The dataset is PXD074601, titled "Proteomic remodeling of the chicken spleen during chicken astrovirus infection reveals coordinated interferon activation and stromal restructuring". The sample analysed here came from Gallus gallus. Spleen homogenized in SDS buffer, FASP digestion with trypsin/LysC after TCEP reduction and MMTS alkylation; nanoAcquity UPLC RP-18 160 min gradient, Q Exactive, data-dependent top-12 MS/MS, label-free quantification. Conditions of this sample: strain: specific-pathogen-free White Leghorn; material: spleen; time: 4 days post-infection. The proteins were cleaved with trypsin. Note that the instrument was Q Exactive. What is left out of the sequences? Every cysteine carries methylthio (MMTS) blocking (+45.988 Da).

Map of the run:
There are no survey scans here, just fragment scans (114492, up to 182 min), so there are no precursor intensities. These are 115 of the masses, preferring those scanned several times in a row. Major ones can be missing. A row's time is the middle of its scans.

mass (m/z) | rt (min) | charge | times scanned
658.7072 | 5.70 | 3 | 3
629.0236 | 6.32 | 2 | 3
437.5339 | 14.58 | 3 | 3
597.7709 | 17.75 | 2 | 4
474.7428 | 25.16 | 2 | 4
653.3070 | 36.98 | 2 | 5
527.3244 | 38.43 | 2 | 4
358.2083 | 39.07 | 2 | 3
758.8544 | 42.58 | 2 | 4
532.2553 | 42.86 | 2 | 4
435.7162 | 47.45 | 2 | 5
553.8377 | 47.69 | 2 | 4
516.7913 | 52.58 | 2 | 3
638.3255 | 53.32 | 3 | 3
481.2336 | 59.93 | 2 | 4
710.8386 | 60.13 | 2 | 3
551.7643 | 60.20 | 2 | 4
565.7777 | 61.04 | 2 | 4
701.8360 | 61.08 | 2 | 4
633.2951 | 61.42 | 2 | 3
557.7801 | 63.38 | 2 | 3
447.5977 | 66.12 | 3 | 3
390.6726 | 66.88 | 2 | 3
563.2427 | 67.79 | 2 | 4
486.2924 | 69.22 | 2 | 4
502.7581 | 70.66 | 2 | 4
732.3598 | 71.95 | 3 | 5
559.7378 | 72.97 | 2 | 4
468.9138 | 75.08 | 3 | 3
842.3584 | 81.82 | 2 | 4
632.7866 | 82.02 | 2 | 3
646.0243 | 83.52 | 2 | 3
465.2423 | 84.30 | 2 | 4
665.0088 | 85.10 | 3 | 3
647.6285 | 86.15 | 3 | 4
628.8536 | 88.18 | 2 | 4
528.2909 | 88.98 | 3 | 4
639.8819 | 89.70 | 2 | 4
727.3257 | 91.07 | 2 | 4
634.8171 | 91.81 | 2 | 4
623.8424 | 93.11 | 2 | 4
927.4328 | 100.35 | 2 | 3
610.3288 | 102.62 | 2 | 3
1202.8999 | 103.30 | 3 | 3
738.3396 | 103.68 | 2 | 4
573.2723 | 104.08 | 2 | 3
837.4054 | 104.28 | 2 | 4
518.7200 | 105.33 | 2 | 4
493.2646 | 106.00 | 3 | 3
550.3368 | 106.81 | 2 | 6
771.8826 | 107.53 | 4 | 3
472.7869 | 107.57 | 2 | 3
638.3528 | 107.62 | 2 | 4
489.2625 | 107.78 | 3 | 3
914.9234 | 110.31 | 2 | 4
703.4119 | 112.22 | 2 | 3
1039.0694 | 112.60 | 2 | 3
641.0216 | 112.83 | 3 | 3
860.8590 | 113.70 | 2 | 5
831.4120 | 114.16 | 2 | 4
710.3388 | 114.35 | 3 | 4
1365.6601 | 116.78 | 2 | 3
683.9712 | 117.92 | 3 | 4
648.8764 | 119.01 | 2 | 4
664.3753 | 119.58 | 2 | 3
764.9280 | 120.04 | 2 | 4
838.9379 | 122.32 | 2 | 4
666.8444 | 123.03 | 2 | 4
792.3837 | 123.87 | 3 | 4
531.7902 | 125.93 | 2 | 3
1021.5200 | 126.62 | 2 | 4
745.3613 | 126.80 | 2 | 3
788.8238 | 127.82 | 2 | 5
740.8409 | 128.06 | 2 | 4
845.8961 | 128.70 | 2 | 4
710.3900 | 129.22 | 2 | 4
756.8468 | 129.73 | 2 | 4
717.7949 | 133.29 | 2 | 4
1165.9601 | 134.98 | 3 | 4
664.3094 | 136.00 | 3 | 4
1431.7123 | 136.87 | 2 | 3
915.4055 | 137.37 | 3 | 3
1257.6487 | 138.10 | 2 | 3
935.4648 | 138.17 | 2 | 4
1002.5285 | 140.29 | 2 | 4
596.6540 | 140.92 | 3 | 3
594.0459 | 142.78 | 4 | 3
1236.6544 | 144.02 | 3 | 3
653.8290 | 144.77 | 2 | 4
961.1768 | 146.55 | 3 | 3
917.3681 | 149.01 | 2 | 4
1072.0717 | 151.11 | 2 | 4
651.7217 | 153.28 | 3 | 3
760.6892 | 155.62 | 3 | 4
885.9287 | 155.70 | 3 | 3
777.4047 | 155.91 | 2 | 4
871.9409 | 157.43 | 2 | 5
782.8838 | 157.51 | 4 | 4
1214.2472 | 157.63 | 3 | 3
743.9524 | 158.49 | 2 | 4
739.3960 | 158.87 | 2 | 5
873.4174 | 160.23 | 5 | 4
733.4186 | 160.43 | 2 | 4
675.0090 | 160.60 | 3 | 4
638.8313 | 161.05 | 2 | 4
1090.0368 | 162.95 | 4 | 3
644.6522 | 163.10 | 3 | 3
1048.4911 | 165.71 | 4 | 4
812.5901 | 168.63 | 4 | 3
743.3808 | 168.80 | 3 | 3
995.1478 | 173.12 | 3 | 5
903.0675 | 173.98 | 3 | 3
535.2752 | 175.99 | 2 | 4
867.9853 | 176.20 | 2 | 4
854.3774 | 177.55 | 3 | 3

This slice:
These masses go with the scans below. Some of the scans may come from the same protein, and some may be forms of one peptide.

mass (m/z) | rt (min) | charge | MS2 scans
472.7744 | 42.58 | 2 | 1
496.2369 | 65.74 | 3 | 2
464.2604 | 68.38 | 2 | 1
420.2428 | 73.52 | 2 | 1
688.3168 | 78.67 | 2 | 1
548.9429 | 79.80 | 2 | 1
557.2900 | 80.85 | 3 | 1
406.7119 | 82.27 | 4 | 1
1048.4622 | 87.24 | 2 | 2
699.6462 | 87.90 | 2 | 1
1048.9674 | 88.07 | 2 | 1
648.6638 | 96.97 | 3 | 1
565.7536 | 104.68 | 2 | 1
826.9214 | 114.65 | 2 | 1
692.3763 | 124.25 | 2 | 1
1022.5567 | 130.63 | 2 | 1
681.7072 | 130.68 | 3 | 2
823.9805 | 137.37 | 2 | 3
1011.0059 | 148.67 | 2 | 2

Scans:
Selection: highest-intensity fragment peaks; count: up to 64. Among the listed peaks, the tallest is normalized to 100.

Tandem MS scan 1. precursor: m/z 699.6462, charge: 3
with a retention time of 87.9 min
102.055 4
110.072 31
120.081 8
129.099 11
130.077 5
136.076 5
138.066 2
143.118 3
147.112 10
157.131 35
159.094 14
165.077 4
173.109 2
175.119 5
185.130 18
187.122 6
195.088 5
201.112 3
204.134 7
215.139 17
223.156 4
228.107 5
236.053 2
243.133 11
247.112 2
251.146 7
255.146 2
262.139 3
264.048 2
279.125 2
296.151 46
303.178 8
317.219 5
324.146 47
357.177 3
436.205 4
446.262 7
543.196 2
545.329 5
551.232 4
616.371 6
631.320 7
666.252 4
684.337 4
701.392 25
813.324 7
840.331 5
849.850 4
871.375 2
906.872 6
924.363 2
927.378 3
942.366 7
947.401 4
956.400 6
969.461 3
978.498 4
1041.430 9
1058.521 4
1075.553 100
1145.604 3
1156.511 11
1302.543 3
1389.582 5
Identified fragments: 147.112 y1 +K, 262.139 y2 +D, 436.205 y4 +SS, 551.232 y5 +D, 666.252 y6 +D, 813.324 y7 +F, 942.366 y8 +E, 1041.430 y9 +V, 1302.543 y11 +FN, 1389.582 y12 +S, 849.850 y15^2 +N(deam)GH, 906.872 y16^2 +N, 956.400 y17^2 +V, 185.130 b2 +AI, 924.363 y8-18, 947.401 y17-18^2, 157.131 a2, 102.055 E immonium, 110.072 H immonium, 120.081 F immonium
Hits: {"AIVNN(deam)GHSFNVEFDDSSDK selected as M+1": "probable"}

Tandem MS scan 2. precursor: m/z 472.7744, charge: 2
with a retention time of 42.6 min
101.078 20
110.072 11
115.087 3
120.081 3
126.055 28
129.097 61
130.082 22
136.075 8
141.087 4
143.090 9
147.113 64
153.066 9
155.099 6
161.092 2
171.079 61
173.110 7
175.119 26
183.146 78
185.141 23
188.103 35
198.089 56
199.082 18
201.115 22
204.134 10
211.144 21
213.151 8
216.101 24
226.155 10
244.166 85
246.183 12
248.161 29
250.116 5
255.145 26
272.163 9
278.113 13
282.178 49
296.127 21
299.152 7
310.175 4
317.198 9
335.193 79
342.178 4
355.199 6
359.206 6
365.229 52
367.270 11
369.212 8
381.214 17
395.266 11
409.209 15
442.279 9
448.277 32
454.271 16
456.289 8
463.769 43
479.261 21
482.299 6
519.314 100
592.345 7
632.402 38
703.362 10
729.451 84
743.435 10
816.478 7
Identified fragments: 147.113 y1 +K, 248.161 y2 +T, 335.193 y3 +S, 448.277 y4 +I, 519.314 y5 +A, 632.402 y6 +I, 729.451 y7 +P, 365.229 y7^2, 816.478 y8 +S, 216.101 b2 +QS, 198.089 b2-18, 296.127 b3-17, 409.209 b4-17, 479.261 b5-18, 592.345 b6-18, 188.103 a2, 463.769 p-18^2, 211.144 PI internal, 272.163 AIS internal, 369.212 SPIA internal, 395.266 PIAI internal, 482.299 PIAIS internal
Hits: {"QSPIAISTK": "secure"}

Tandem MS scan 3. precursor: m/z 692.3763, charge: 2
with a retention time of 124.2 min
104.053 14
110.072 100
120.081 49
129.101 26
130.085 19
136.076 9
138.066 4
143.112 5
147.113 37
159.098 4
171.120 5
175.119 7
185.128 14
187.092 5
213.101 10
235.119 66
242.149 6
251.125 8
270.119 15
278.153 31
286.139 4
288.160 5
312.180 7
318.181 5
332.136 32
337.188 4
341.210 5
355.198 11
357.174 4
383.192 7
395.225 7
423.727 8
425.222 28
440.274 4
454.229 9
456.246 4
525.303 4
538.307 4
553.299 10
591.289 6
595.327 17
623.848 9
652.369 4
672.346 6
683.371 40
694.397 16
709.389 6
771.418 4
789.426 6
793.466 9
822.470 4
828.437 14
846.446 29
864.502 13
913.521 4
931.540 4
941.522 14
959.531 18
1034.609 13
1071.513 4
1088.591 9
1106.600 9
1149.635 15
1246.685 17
Identified fragments: 147.113 y1 +K, 278.153 y2 +M, 425.222 y3 +F, 538.307 y4 +I, 595.327 y5 +G, 694.397 y6 +V, 793.466 y7 +V, 864.502 y8 +A, 1034.609 y10 +GL, 1149.635 y11 +D, 1246.685 y12 +P, 623.848 y12^2, 235.119 b2 +HP, 591.289 b6, 789.426 b8 +VV, 846.446 b9 +G, 423.727 b9^2, 959.531 b10 +I, 1106.600 b11 +F, 129.101 y1-18, 130.085 y1-17, 332.136 b3-18, 672.346 b7-18, 771.418 b8-18, 828.437 b9-18, 941.522 b10-18, 1088.591 b11-18, 931.540 a10, 683.371 p-18^2, 185.128 LA internal, 242.149 GLA internal, 286.139 DGL internal, 318.181 GIF internal, 383.192 PDGL internal, 454.229 PDGLA internal, 553.299 PDGLAV internal, 104.053 M immonium, 110.072 H immonium, 120.081 F immonium
Hits: {"HPDGLAVVGIFMK": "secure"}

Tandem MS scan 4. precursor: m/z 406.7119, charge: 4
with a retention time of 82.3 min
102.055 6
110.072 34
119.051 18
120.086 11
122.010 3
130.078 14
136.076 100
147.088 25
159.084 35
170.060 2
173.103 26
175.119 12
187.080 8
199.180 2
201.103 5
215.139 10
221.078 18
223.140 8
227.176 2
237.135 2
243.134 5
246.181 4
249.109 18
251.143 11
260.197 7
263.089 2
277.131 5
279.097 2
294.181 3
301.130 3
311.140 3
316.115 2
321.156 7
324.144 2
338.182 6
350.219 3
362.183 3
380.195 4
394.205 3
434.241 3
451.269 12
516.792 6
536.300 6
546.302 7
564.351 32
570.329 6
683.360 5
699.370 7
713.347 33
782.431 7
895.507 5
Identified fragments: 246.181 y2 +VK, 546.302 y4 +WN, 683.360 y5 +H, 782.431 y6 +V, 895.507 y7 +I, 516.792 y8^2 +H, 279.097 b2 +YD, 316.115 DAE internal, 350.219 HIV internal, 362.183 ELH-18 internal, 380.195 ELH internal, 536.300 IVHW internal, 102.055 E immonium, 110.072 H immonium, 136.076 Y immonium
Hits: {"YDAELHIVHWNVK": "secure"}

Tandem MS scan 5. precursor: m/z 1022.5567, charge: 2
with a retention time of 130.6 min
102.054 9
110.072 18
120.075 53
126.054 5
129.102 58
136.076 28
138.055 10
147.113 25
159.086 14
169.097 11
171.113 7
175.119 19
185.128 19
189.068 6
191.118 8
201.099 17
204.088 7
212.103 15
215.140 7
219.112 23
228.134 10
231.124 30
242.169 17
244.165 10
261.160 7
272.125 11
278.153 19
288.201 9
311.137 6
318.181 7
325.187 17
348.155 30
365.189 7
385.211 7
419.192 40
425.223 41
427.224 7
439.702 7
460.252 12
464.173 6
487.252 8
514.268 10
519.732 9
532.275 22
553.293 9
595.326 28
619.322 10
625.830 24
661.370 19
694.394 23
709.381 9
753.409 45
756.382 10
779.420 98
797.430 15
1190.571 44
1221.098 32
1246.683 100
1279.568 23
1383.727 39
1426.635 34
Identified fragments: 147.113 y1 +K, 278.153 y2 +M, 425.223 y3 +F, 595.326 y5 +GI, 694.394 y6 +V, 1246.683 y12, 219.112 b2 +FA, 348.155 b3 +E, 419.192 b4 +A, 532.275 b5 +L, 797.430 b7 +KH, 625.830 b12^2, 753.409 b15^2 +VVG, 129.102 y1-18, 514.268 b5-18, 779.420 b7-18, 191.118 a2, 171.113 GL internal, 185.128 AL internal, 261.160 IF internal, 272.125 AEA internal, 318.181 GIF internal, 385.211 AEAL internal, 553.293 PDGLAV internal, 102.054 E immonium, 110.072 H immonium
Hits: {"FAEALKHPDGLAVVGIFMK selected as M+1": "secure"}

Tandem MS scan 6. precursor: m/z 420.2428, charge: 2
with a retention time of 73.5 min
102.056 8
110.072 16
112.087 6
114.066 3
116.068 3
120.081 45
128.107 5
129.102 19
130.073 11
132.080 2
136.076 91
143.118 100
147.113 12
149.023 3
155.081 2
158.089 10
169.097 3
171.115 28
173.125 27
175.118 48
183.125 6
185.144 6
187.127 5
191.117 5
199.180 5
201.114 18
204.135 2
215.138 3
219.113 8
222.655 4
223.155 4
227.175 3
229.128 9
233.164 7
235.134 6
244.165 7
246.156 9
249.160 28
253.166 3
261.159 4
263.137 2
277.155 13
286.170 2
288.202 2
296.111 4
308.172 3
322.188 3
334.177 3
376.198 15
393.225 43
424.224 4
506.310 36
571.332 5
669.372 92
Identified fragments: 175.118 y1 +R, 246.156 y2 +A, 393.225 y3 +F, 506.310 y4 +I, 669.372 y5 +Y, 171.115 b2 +AV, 334.177 b3 +Y, 229.128 y2-17, 376.198 y3-17, 143.118 a2, 191.117 FA-28 internal, 219.113 FA internal, 233.164 IF-28 internal, 249.160 YI-28 internal, 261.159 IF internal, 277.155 YI internal, 424.224 YIF internal, 112.087 R-17 immonium, 120.081 F immonium, 136.076 Y immonium
Hits: {"AVYIFAR": "secure"}

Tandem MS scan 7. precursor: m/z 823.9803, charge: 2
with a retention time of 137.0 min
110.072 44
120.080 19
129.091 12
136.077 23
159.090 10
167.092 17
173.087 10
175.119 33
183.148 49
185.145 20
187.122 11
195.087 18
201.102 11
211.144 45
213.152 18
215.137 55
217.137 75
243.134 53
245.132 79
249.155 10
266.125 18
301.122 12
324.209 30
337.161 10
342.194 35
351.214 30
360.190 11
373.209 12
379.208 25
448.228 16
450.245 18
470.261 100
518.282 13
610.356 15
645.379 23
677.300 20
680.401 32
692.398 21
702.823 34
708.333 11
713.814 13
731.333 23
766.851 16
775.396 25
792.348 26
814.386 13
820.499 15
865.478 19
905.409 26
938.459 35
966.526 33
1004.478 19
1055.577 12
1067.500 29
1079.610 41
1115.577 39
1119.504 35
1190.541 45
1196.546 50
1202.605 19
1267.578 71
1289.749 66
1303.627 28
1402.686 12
Identified fragments: 373.209 y3 +PEK, 470.261 y4 +P, 680.401 y6 +PL, 865.478 y8 +GQ, 966.526 y9 +T, 1079.610 y10 +L, 1289.749 y12 +PI, 645.379 y12^2, 245.132 b2 +ML, 217.137 a2, 610.356 PILTGQ internal
Hits: {"MLIPILTGQPLPPEK": "secure"}
Likely interfering peptide: IAGHAEEYGAETLER/2 at m/z 823.39, with 175.119 y1, 379.208 b4, 450.245 b5, 708.333 b7, 775.396 y7, 938.459 y8, 1067.500 y9, 1196.546 y10, 1267.578 y11

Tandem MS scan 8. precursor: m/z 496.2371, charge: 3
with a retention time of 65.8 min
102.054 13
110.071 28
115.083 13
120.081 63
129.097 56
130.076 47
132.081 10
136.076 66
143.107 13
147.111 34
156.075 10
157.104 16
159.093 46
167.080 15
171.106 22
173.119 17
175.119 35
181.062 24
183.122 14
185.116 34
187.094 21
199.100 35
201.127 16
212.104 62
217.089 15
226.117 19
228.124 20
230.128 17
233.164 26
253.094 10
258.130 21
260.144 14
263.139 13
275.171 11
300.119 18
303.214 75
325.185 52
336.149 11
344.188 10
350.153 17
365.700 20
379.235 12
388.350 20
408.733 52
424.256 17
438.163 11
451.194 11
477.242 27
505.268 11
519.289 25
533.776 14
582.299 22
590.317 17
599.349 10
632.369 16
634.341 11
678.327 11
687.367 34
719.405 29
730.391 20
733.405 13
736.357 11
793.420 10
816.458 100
Identified fragments: 147.111 y1 +K, 275.171 y2 +Q, 590.317 y5 +SDL, 687.367 y6 +P, 344.188 y6^2, 451.194 b4, 110.071 H immonium, 136.076 Y immonium, 159.093 W immonium
Hits: {"TPDHWYPSDLQK": "probable"}
Likely interfering peptide: EDPNLVPSITDKR/3 at m/z 495.26, with 175.119 y1, 303.214 y2, 519.289 y4, 632.369 y5, 719.405 y6, 816.458 y7

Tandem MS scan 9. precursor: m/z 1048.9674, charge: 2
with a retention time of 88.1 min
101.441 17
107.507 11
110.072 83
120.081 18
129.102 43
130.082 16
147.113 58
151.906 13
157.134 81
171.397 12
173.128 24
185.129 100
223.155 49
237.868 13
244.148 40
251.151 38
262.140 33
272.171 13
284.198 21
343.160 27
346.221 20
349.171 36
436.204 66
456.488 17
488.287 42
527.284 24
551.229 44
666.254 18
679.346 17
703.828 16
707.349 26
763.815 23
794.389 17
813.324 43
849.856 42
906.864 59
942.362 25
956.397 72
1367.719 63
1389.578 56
Identified fragments: 147.113 y1 +K, 262.140 y2 +D, 349.171 y3 +S, 436.204 y4 +S, 551.229 y5 +D, 666.254 y6 +D, 813.324 y7 +F, 942.362 y8 +E, 1389.578 y12, 763.815 y13^2 +H, 849.856 y15^2 +N(deam)G, 906.864 y16^2 +N, 956.397 y17^2 +V, 185.129 b2 +AI, 284.198 b3 +V, 707.349 b7, 794.389 b8 +S, 129.102 y1-18, 157.134 a2, 343.160 NVE internal, 110.072 H immonium, 120.081 F immonium
Hits: {"AIVNN(deam)GHSFNVEFDDSSDK selected as M+1": "probable", "AIVN(deam)NGHSFNVEFDDSSDK selected as M+1": "outside chance"}

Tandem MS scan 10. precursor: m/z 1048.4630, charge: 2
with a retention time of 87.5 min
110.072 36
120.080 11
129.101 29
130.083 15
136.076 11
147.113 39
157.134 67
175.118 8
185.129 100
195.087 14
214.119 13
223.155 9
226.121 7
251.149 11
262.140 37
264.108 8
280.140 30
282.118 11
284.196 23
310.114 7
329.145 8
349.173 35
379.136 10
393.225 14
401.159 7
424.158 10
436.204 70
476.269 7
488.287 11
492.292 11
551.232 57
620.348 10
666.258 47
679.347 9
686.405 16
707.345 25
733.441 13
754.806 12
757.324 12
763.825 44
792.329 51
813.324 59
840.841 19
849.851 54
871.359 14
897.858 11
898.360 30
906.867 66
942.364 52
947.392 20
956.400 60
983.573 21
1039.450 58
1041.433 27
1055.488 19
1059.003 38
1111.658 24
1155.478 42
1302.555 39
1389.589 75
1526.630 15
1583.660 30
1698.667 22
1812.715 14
Identified fragments: 147.113 y1 +K, 262.140 y2 +D, 349.173 y3 +S, 436.204 y4 +S, 551.232 y5 +D, 666.258 y6 +D, 813.324 y7 +F, 942.364 y8 +E, 1041.433 y9 +V, 1155.478 y10 +N, 1302.555 y11 +F, 1389.589 y12 +S, 1526.630 y13 +H, 763.825 y13^2, 1583.660 y14 +G, 792.329 y14^2, 1698.667 y15 +N(deam), 849.851 y15^2, 1812.715 y16 +N, 906.867 y16^2, 956.400 y17^2 +V, 185.129 b2 +AI, 284.196 b3 +V, 707.345 b7, 1055.488 b10 +SFN, 129.101 y1-18, 754.806 y13-18^2, 840.841 y15-18^2, 897.858 y16-18^2, 898.360 y16-17^2, 947.392 y17-18^2, 157.134 a2, 679.347 a7, 1039.450 p-18^2, 195.087 GH internal, 214.119 VN internal, 264.108 GHS-18 internal, 282.118 GHS internal, 310.114 N(deam)GH internal, 329.145 VNN(deam) internal, 424.158 NN(deam)GH internal, 110.072 H immonium, 120.080 F immonium
Hits: {"AIVNN(deam)GHSFNVEFDDSSDK": "secure"}

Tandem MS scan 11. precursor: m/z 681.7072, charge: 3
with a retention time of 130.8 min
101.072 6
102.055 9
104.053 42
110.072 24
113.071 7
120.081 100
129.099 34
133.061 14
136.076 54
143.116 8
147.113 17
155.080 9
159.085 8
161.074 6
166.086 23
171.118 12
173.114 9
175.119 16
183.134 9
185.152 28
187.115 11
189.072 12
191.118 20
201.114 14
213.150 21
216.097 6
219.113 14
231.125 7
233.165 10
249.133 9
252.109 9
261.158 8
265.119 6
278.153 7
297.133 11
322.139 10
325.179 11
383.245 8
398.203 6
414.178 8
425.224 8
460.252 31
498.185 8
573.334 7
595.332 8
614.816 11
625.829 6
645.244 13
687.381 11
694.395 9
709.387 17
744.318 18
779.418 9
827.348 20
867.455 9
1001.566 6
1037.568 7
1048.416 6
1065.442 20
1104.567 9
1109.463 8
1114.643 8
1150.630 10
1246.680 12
Against scan 3, the neutral mass is about 659.36 Da heavier. The peaks in common include scan 3's y1, y2, y3, y5, y6 and y12.
Identified fragments: 147.113 y1 +K, 278.153 y2 +M, 425.224 y3 +F, 595.332 y5 +GI, 694.395 y6 +V, 1246.680 y12, 219.113 b2 +FA, 625.829 b12^2, 779.418 b7-18, 191.118 a2, 102.055 E immonium, 104.053 M immonium, 110.072 H immonium, 120.081 F immonium
Hits: {"FAEALKHPDGLAVVGIFMK": "probable"}

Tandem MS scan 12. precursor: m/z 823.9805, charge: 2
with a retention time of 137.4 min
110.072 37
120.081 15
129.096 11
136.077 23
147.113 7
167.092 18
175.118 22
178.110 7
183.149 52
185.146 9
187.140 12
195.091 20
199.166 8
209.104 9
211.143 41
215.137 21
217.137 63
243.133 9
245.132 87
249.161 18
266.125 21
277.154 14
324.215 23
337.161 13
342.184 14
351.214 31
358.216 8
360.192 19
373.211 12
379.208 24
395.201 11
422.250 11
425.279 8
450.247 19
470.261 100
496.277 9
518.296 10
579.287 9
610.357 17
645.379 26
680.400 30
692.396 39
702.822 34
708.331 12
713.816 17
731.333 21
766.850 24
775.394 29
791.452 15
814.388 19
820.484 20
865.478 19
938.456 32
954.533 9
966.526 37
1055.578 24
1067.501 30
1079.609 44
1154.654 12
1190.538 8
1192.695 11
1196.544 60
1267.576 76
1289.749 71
The same precursor as scan 7 and at about the same time. Recurring here: scan 7's y3, y4, y6, y8, y9, y10, y12 and y12^2.
Identified fragments: 147.113 y1 +K, 373.211 y3 +PE, 470.261 y4 +P, 680.400 y6 +PL, 865.478 y8 +GQ, 966.526 y9 +T, 1079.609 y10 +L, 1192.695 y11 +I, 1289.749 y12 +P, 645.379 y12^2, 245.132 b2 +ML, 358.216 b3 +I, 217.137 a2, 425.279 PILT internal, 610.357 PILTGQ internal
Hits: {"MLIPILTGQPLPPEK": "secure"}
Likely interfering peptide: IAGHAEEYGAETLER/2 at m/z 823.39, with 175.118 y1, 379.208 b4, 450.247 b5, 518.296 y4, 579.287 b6, 708.331 b7, 775.394 y7, 938.456 y8, 1067.501 y9, 1196.544 y10, 1267.576 y11

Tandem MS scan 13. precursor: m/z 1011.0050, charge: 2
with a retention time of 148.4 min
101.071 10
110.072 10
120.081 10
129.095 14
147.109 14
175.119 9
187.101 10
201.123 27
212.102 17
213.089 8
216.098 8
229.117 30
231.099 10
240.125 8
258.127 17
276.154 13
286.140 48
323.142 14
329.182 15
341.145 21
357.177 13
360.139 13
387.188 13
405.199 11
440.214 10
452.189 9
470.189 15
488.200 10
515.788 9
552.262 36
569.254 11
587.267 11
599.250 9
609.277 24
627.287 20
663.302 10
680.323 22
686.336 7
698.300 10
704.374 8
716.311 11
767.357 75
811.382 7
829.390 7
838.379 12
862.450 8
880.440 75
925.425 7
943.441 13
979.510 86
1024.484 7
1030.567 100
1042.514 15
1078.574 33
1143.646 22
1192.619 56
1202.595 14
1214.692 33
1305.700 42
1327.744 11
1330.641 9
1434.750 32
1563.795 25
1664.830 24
Identified fragments: 276.154 y2 +EK, 405.199 y3 +E, 552.262 y4 +F, 680.323 y5 +Q, 767.357 y6 +S, 880.440 y7 +L, 979.510 y8 +V, 1078.574 y9 +V, 1192.619 y10 +N, 1305.700 y11 +L, 1434.750 y12 +E, 1563.795 y13 +E, 1664.830 y14 +T, 229.117 b2 +VE, 286.140 b3 +G, 357.177 b4 +A, 587.267 b6 +TE, 716.311 b7 +E, 829.390 b8 +L, 943.441 b9 +N, 1042.514 b10 +V, 387.188 y3-18, 663.302 y5-17, 440.214 b5-18, 569.254 b6-18, 698.300 b7-18, 811.382 b8-18, 925.425 b9-18, 1024.484 b10-18, 201.123 a2, 329.182 a4, 216.098 SQ internal, 231.099 TE internal, 360.139 TEE internal, 101.071 Q immonium, 120.081 F immonium
Hits: {"VEGATEELNVVLSQFEEK": "secure"}

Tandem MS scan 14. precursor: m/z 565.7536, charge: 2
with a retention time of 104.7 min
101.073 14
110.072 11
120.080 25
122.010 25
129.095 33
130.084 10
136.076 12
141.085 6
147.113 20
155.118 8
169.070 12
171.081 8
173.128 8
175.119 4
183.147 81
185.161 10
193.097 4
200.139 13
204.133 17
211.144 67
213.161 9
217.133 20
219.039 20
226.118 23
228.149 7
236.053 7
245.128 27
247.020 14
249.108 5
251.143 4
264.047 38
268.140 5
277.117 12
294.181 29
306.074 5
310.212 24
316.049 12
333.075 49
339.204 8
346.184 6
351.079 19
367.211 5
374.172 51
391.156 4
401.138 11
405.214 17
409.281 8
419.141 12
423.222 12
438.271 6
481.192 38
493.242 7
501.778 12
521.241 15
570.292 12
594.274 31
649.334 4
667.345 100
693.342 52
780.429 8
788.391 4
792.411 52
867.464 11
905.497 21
Identified fragments: 147.113 y1 +K, 294.181 y2 +F, 423.222 y3 +E, 570.292 y4 +F, 667.345 y5 +P, 780.429 y6 +I, 867.464 y7 +S, 264.047 b2 +CN, 351.079 b3 +S, 130.084 y1-17, 405.214 y3-18, 649.334 y5-18, 247.020 b2-17, 122.010 a1, 236.053 a2, 374.172 PFE internal, 521.241 PFEF internal, 120.080 F immonium
Hits: {"CNSIPFEFK": "secure"}
Likely interfering peptide: GAPLVVICQGK/2 at m/z 565.81, with 204.133 y2, 226.118 b3, 339.204 b4, 438.271 b5, 481.192 y4, 594.274 y5, 693.342 y6, 792.411 y7, 905.497 y8

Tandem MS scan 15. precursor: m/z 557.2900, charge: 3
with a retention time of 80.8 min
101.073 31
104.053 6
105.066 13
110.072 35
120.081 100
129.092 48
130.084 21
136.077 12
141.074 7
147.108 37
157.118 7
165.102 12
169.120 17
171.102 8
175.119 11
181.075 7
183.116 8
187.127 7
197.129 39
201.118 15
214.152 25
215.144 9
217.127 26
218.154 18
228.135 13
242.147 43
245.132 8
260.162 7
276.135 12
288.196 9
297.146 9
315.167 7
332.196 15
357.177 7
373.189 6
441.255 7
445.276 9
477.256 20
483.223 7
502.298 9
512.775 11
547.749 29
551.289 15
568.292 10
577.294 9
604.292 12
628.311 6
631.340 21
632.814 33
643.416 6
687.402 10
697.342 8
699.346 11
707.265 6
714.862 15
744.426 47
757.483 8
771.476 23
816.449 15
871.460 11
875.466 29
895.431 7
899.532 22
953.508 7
Identified fragments: 218.154 y2 +AK, 332.196 y3 +N, 445.276 y4 +L, 687.402 y6 +EI, 816.449 y7 +E, 953.508 y8 +H, 477.256 y8^2, 512.775 y9^2 +A, 577.294 y10^2 +E, 714.862 y12^2 +FQ, 242.147 b2 +QL, 315.167 y3-17, 568.292 y10-18^2, 632.814 y11-17^2, 628.311 b5-18, 699.346 b6-18, 483.223 b8-18^2, 547.749 b9-18^2, 604.292 b10-18^2, 214.152 a2, 551.289 p-18^3, 228.135 LN internal, 276.135 FQ internal, 110.072 H immonium, 120.081 F immonium
Hits: {"QLFQEAHEEILNAK": "secure"}

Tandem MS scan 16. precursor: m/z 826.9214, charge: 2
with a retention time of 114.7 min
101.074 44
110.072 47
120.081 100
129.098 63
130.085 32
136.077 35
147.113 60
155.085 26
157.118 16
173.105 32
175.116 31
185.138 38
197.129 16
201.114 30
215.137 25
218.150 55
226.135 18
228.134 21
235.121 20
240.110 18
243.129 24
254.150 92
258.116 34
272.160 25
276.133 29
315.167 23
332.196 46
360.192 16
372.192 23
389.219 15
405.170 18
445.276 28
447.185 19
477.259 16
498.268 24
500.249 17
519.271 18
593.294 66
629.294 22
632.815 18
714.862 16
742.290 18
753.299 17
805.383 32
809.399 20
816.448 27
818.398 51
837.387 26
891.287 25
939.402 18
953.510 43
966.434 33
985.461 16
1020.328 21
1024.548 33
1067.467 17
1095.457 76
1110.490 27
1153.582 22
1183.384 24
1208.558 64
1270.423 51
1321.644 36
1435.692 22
Relative to scan 15, this peptide measures about 17.02 Da lighter. Shared peaks include scan 15's y2, y3, y4, y7, y8, y8^2 and y12^2.
Identified fragments: 147.113 y1 +K, 218.150 y2 +A, 332.196 y3 +N, 445.276 y4 +L, 816.448 y7 +EEI, 953.510 y8 +H, 477.259 y8^2, 1024.548 y9 +A, 1153.582 y10 +E, 714.862 y12^2 +FQ, 372.192 b3 +(pyro)-QLF, 500.249 b4 +Q, 629.294 b5 +E, 837.387 b7 +AH, 966.434 b8 +E, 1095.457 b9 +E, 1208.558 b10 +I, 1321.644 b11 +L, 1435.692 b12 +N, 130.085 y1-17, 315.167 y3-17, 632.815 y11-17^2, 197.129 a2, 809.399 a7, 818.398 p-17^2, 228.134 LN internal, 276.133 FQ internal, 389.219 LFQ internal, 110.072 H immonium, 120.081 F immonium
Hits: {"(pyro)-QLFQEAHEEILNAK": "secure"}

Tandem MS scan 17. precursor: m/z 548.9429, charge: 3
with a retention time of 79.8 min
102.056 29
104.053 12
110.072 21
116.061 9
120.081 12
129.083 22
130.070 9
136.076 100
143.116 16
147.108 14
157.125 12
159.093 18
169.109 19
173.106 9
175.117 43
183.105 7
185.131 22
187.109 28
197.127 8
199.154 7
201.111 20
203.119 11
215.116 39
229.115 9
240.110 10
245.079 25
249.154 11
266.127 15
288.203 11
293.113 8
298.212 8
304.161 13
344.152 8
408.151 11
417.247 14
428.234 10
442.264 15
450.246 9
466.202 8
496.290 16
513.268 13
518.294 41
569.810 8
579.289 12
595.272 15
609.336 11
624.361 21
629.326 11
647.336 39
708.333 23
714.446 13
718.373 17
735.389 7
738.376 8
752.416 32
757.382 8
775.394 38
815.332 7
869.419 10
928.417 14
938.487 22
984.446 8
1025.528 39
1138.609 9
Identified fragments: 175.117 y1 +R, 288.203 y2 +I, 496.290 y4 +AH, 624.361 y5 +Q, 752.416 y6 +Q, 938.487 y7 +W, 1025.528 y8 +S, 513.268 y8^2, 1138.609 y9 +L, 569.810 y9^2, 344.152 b3 +VDE, 735.389 y6-17, 187.109 a2, 102.056 E immonium, 110.072 H immonium, 136.076 Y immonium, 159.093 W immonium
Hits: {"VDEYLSWQQAHIR": "secure"}
Likely interfering peptide: IAGHAEEYGAETLER/3 at m/z 549.27, with 304.161 y2, 417.247 y3, 450.246 b5, 518.294 y4, 579.289 b6, 647.336 y5, 708.333 b7, 718.373 y6, 775.394 y7, 928.417 b9

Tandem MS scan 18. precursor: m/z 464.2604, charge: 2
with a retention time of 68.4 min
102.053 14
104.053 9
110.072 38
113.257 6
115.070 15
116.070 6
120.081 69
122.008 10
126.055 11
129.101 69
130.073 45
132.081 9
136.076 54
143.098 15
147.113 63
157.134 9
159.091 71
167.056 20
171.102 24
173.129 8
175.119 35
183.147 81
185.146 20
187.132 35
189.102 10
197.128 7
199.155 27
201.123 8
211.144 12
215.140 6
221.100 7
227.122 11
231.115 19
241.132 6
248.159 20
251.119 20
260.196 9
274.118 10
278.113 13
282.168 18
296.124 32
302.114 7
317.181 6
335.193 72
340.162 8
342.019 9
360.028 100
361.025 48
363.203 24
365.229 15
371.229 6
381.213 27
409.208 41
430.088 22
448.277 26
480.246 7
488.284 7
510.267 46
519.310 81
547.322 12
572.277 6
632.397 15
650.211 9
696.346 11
Compared with scan 2, the neutral mass is about 17.03 Da lighter. The peaks in common include scan 2's y1, y2, y3, y4, y5, y6 and y7^2.
Identified fragments: 147.113 y1 +K, 248.159 y2 +T, 335.193 y3 +S, 448.277 y4 +I, 519.310 y5 +A, 632.397 y6 +I, 365.229 y7^2 +P, 296.124 b3 +(pyro)-QSP, 409.208 b4 +I, 480.246 b5 +A, 129.101 y1-18, 317.181 y3-18, 278.113 b3-18, 381.213 a4
Hits: {"(pyro)-QSPIAISTK": "secure"}

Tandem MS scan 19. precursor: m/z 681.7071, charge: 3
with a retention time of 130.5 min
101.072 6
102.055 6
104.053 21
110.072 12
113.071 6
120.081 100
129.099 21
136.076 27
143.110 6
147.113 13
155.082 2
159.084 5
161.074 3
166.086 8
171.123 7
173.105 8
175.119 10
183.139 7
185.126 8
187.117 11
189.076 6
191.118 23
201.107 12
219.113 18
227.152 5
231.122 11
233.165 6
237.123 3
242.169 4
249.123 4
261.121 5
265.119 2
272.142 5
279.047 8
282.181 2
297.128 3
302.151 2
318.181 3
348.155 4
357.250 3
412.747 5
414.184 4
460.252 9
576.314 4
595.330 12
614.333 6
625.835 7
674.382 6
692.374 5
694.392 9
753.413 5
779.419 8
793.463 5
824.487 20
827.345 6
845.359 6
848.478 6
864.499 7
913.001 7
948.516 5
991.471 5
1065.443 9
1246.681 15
Same precursor as scan 11 and at about the same time. Shared peaks include that scan's b2, b12^2, y1, y5, y6 and y12.
Identified fragments: 147.113 y1 +K, 595.330 y5, 694.392 y6 +V, 793.463 y7 +V, 864.499 y8 +A, 1246.681 y12, 692.374 y13^2 +H, 848.478 y16^2 +ALK, 913.001 y17^2 +E, 948.516 y18^2 +A, 219.113 b2 +FA, 348.155 b3 +E, 625.835 b12^2, 753.413 b15^2 +VVG, 779.419 b7-18, 191.118 a2, 318.181 GIF internal, 102.055 E immonium, 104.053 M immonium, 110.072 H immonium, 120.081 F immonium
Hits: {"FAEALKHPDGLAVVGIFMK": "secure"}

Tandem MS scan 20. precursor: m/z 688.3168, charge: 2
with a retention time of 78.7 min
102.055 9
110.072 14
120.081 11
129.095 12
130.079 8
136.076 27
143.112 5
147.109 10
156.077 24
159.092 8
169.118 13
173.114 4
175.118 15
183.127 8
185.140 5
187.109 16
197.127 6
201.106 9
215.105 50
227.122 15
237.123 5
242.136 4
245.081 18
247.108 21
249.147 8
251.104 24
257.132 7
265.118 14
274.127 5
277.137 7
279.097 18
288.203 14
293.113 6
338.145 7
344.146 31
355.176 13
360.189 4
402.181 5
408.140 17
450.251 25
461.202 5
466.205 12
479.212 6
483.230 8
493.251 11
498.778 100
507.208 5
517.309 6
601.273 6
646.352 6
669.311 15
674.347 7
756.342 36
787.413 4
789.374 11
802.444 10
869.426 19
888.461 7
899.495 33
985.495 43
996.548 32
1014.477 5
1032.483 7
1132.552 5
Compared with scan 17, this peptide measures about 269.19 Da lighter. Shared peaks include scan 17's b3. Moved by the same mass: that scan's y5 to 355.176 (y3 here), y6 to 483.230 (y4 here), y7 to 669.311 (y5 here), y8 to 756.342 (y6 here), y9 to 869.426 (y7 here).
Identified fragments: 156.077 y1 +H, 355.176 y3 +QA, 483.230 y4 +Q, 669.311 y5 +W, 756.342 y6 +S, 869.426 y7 +L, 1032.483 y8 +Y, 215.105 b2 +VD, 344.146 b3 +E, 507.208 b4 +Y, 338.145 y3-17, 466.205 y4-17, 1014.477 y8-18, 187.109 a2, 479.212 a4, 402.181 SWQ internal, 408.140 DEY internal, 102.055 E immonium, 110.072 H immonium, 136.076 Y immonium, 159.092 W immonium
Hits: {"VDEYLSWQQAH": "secure"}

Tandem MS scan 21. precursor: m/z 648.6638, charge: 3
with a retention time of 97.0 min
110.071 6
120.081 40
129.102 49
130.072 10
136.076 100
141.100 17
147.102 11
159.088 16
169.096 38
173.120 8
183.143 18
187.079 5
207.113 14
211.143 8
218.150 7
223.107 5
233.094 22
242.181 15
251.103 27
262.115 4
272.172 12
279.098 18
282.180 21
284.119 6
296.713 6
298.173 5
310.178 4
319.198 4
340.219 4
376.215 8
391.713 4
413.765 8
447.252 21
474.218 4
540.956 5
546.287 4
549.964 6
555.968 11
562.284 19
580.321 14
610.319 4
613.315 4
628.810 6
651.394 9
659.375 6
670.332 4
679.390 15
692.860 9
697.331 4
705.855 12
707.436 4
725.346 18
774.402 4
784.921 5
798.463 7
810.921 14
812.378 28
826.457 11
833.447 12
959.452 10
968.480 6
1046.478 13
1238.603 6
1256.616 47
Identified fragments: 218.150 y2 +AK, 319.198 y3 +T, 376.215 y4 +G, 447.252 y5 +A, 562.284 y6 +D, 725.346 y7 +Y, 812.378 y8 +S, 959.452 y9 +F, 1046.478 y10 +S, 1256.616 y12 +PL, 628.810 y12^2, 692.860 y13^2 +K, 784.921 y15^2 +AL, 833.447 y16^2 +P, 555.968 y16^3, 279.098 b2 +YD, 610.319 b11^2, 129.102 y1-18, 1238.603 y12-18, 251.103 a2, 141.100 PA-28 internal, 169.096 PA internal, 211.143 PL internal, 282.180 PAL internal, 120.081 F immonium, 136.076 Y immonium
Hits: {"YDPALKPLSFSYDAGTAK": "secure"}

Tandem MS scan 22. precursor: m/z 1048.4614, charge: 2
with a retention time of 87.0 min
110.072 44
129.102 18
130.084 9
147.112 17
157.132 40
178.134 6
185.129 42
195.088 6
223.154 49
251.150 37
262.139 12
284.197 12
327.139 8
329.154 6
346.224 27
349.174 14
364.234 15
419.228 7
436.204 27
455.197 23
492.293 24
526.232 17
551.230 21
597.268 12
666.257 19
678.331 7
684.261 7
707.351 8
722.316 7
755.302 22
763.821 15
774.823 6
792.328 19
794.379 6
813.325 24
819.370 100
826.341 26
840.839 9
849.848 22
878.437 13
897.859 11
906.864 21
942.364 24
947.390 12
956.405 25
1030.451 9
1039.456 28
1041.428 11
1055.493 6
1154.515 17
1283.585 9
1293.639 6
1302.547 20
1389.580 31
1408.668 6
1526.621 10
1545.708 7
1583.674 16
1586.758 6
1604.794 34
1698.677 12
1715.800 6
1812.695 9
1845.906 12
The same precursor as scan 10. Shared peaks include that scan's y13^2, y14, y14^2, y15, y15^2, y16, y16^2 and y17^2.
Identified fragments: 147.112 y1 +K, 262.139 y2 +D, 349.174 y3 +S, 436.204 y4 +S, 551.230 y5 +D, 666.257 y6 +D, 813.325 y7 +F, 942.364 y8 +E, 1041.428 y9 +V, 1302.547 y11 +FN, 1389.580 y12 +S, 1526.621 y13 +H, 763.821 y13^2, 1583.674 y14 +G, 792.328 y14^2, 1698.677 y15 +N(deam), 849.848 y15^2, 1812.695 y16 +N, 906.864 y16^2, 956.405 y17^2 +V, 185.129 b2 +AI, 284.197 b3 +V, 707.351 b7, 794.379 b8 +S, 1055.493 b10 +FN, 1283.585 b12 +VE, 1545.708 b14 +FD, 129.102 y1-18, 755.302 y13-17^2, 840.839 y15-18^2, 897.859 y16-18^2, 947.390 y17-18^2, 157.132 a2, 1039.456 p-18^2, 195.088 GH internal, 110.072 H immonium
Hits: {"AIVNN(deam)GHSFNVEFDDSSDK": "secure"}

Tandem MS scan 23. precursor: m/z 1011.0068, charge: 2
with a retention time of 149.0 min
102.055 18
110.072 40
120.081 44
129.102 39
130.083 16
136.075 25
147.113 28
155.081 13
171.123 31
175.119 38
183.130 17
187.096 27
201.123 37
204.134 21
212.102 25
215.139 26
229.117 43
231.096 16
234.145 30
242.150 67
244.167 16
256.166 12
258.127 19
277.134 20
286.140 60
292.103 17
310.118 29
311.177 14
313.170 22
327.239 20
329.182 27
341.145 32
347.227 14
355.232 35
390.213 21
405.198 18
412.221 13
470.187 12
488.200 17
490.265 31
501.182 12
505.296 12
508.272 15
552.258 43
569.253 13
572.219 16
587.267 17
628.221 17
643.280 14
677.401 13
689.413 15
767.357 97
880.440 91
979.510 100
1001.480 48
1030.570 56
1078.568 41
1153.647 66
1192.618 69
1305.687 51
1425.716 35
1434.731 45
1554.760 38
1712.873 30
Same precursor as scan 13. Shared peaks include that scan's y4, y6, y7, y8, y9, y10, y11 and y12.
Identified fragments: 147.113 y1 +K, 405.198 y3 +EE, 552.258 y4 +F, 767.357 y6 +SQ, 880.440 y7 +L, 979.510 y8 +V, 1078.568 y9 +V, 1192.618 y10 +N, 1305.687 y11 +L, 1434.731 y12 +E, 229.117 b2 +VE, 286.140 b3 +G, 587.267 b6 +ATE, 129.102 y1-18, 569.253 b6-18, 201.123 a2, 329.182 LSQ internal, 102.055 E immonium, 120.081 F immonium
Hits: {"VEGATEELNVVLSQFEEK": "secure"}

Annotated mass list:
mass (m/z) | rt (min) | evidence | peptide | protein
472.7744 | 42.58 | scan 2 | QSPIAISTK | CA2
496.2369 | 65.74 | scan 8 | TPDHWYPSDLQK | GSTT1L
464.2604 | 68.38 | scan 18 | (pyro)-QSPIAISTK | CA2
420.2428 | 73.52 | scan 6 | AVYIFAR | GSTT1L
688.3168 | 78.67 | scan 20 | VDEYLSWQQAH | GSTT1L
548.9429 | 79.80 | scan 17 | VDEYLSWQQAHIR | GSTT1L
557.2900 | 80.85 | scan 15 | QLFQEAHEEILNAK | GSTT1L
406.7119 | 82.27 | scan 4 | YDAELHIVHWNVK | CA2
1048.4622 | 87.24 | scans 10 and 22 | AIVNN(deam)GHSFNVEFDDSSDK | CA2
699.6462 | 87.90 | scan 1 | AIVNN(deam)GHSFNVEFDDSSDK selected as M+1 | CA2
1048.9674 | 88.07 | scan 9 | AIVNN(deam)GHSFNVEFDDSSDK selected as M+1 | CA2
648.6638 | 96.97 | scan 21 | YDPALKPLSFSYDAGTAK | CA2
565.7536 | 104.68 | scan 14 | CNSIPFEFK | GSTT1L
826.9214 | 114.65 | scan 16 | (pyro)-QLFQEAHEEILNAK | GSTT1L
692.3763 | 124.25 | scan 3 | HPDGLAVVGIFMK | CA2
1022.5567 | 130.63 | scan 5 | FAEALKHPDGLAVVGIFMK selected as M+1 | CA2
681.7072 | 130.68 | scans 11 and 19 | FAEALKHPDGLAVVGIFMK | CA2
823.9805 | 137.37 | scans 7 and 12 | MLIPILTGQPLPPEK | GSTT1L
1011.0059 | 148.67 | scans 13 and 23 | VEGATEELNVVLSQFEEK | GSTT1L

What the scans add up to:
- Scans 1, 2, 3, 4, 5, 9, 10, 11, 18, 19, 21 and 22: 6 peptides of Carbonic anhydrase 2 (CA2, P07630). These scans cover residues 28-36, 40-76, 114-126 and 130-148 of its 260 residues.
- Scans 6, 7, 8, 12, 13, 14, 15, 16, 17, 20 and 23: 8 peptides of glutathione transferase (GSTT1L, A0A8V1ACT1). These scans cover residues 16-31, 80-91, 95-107, 118-150 and 205-218 of its 250 residues.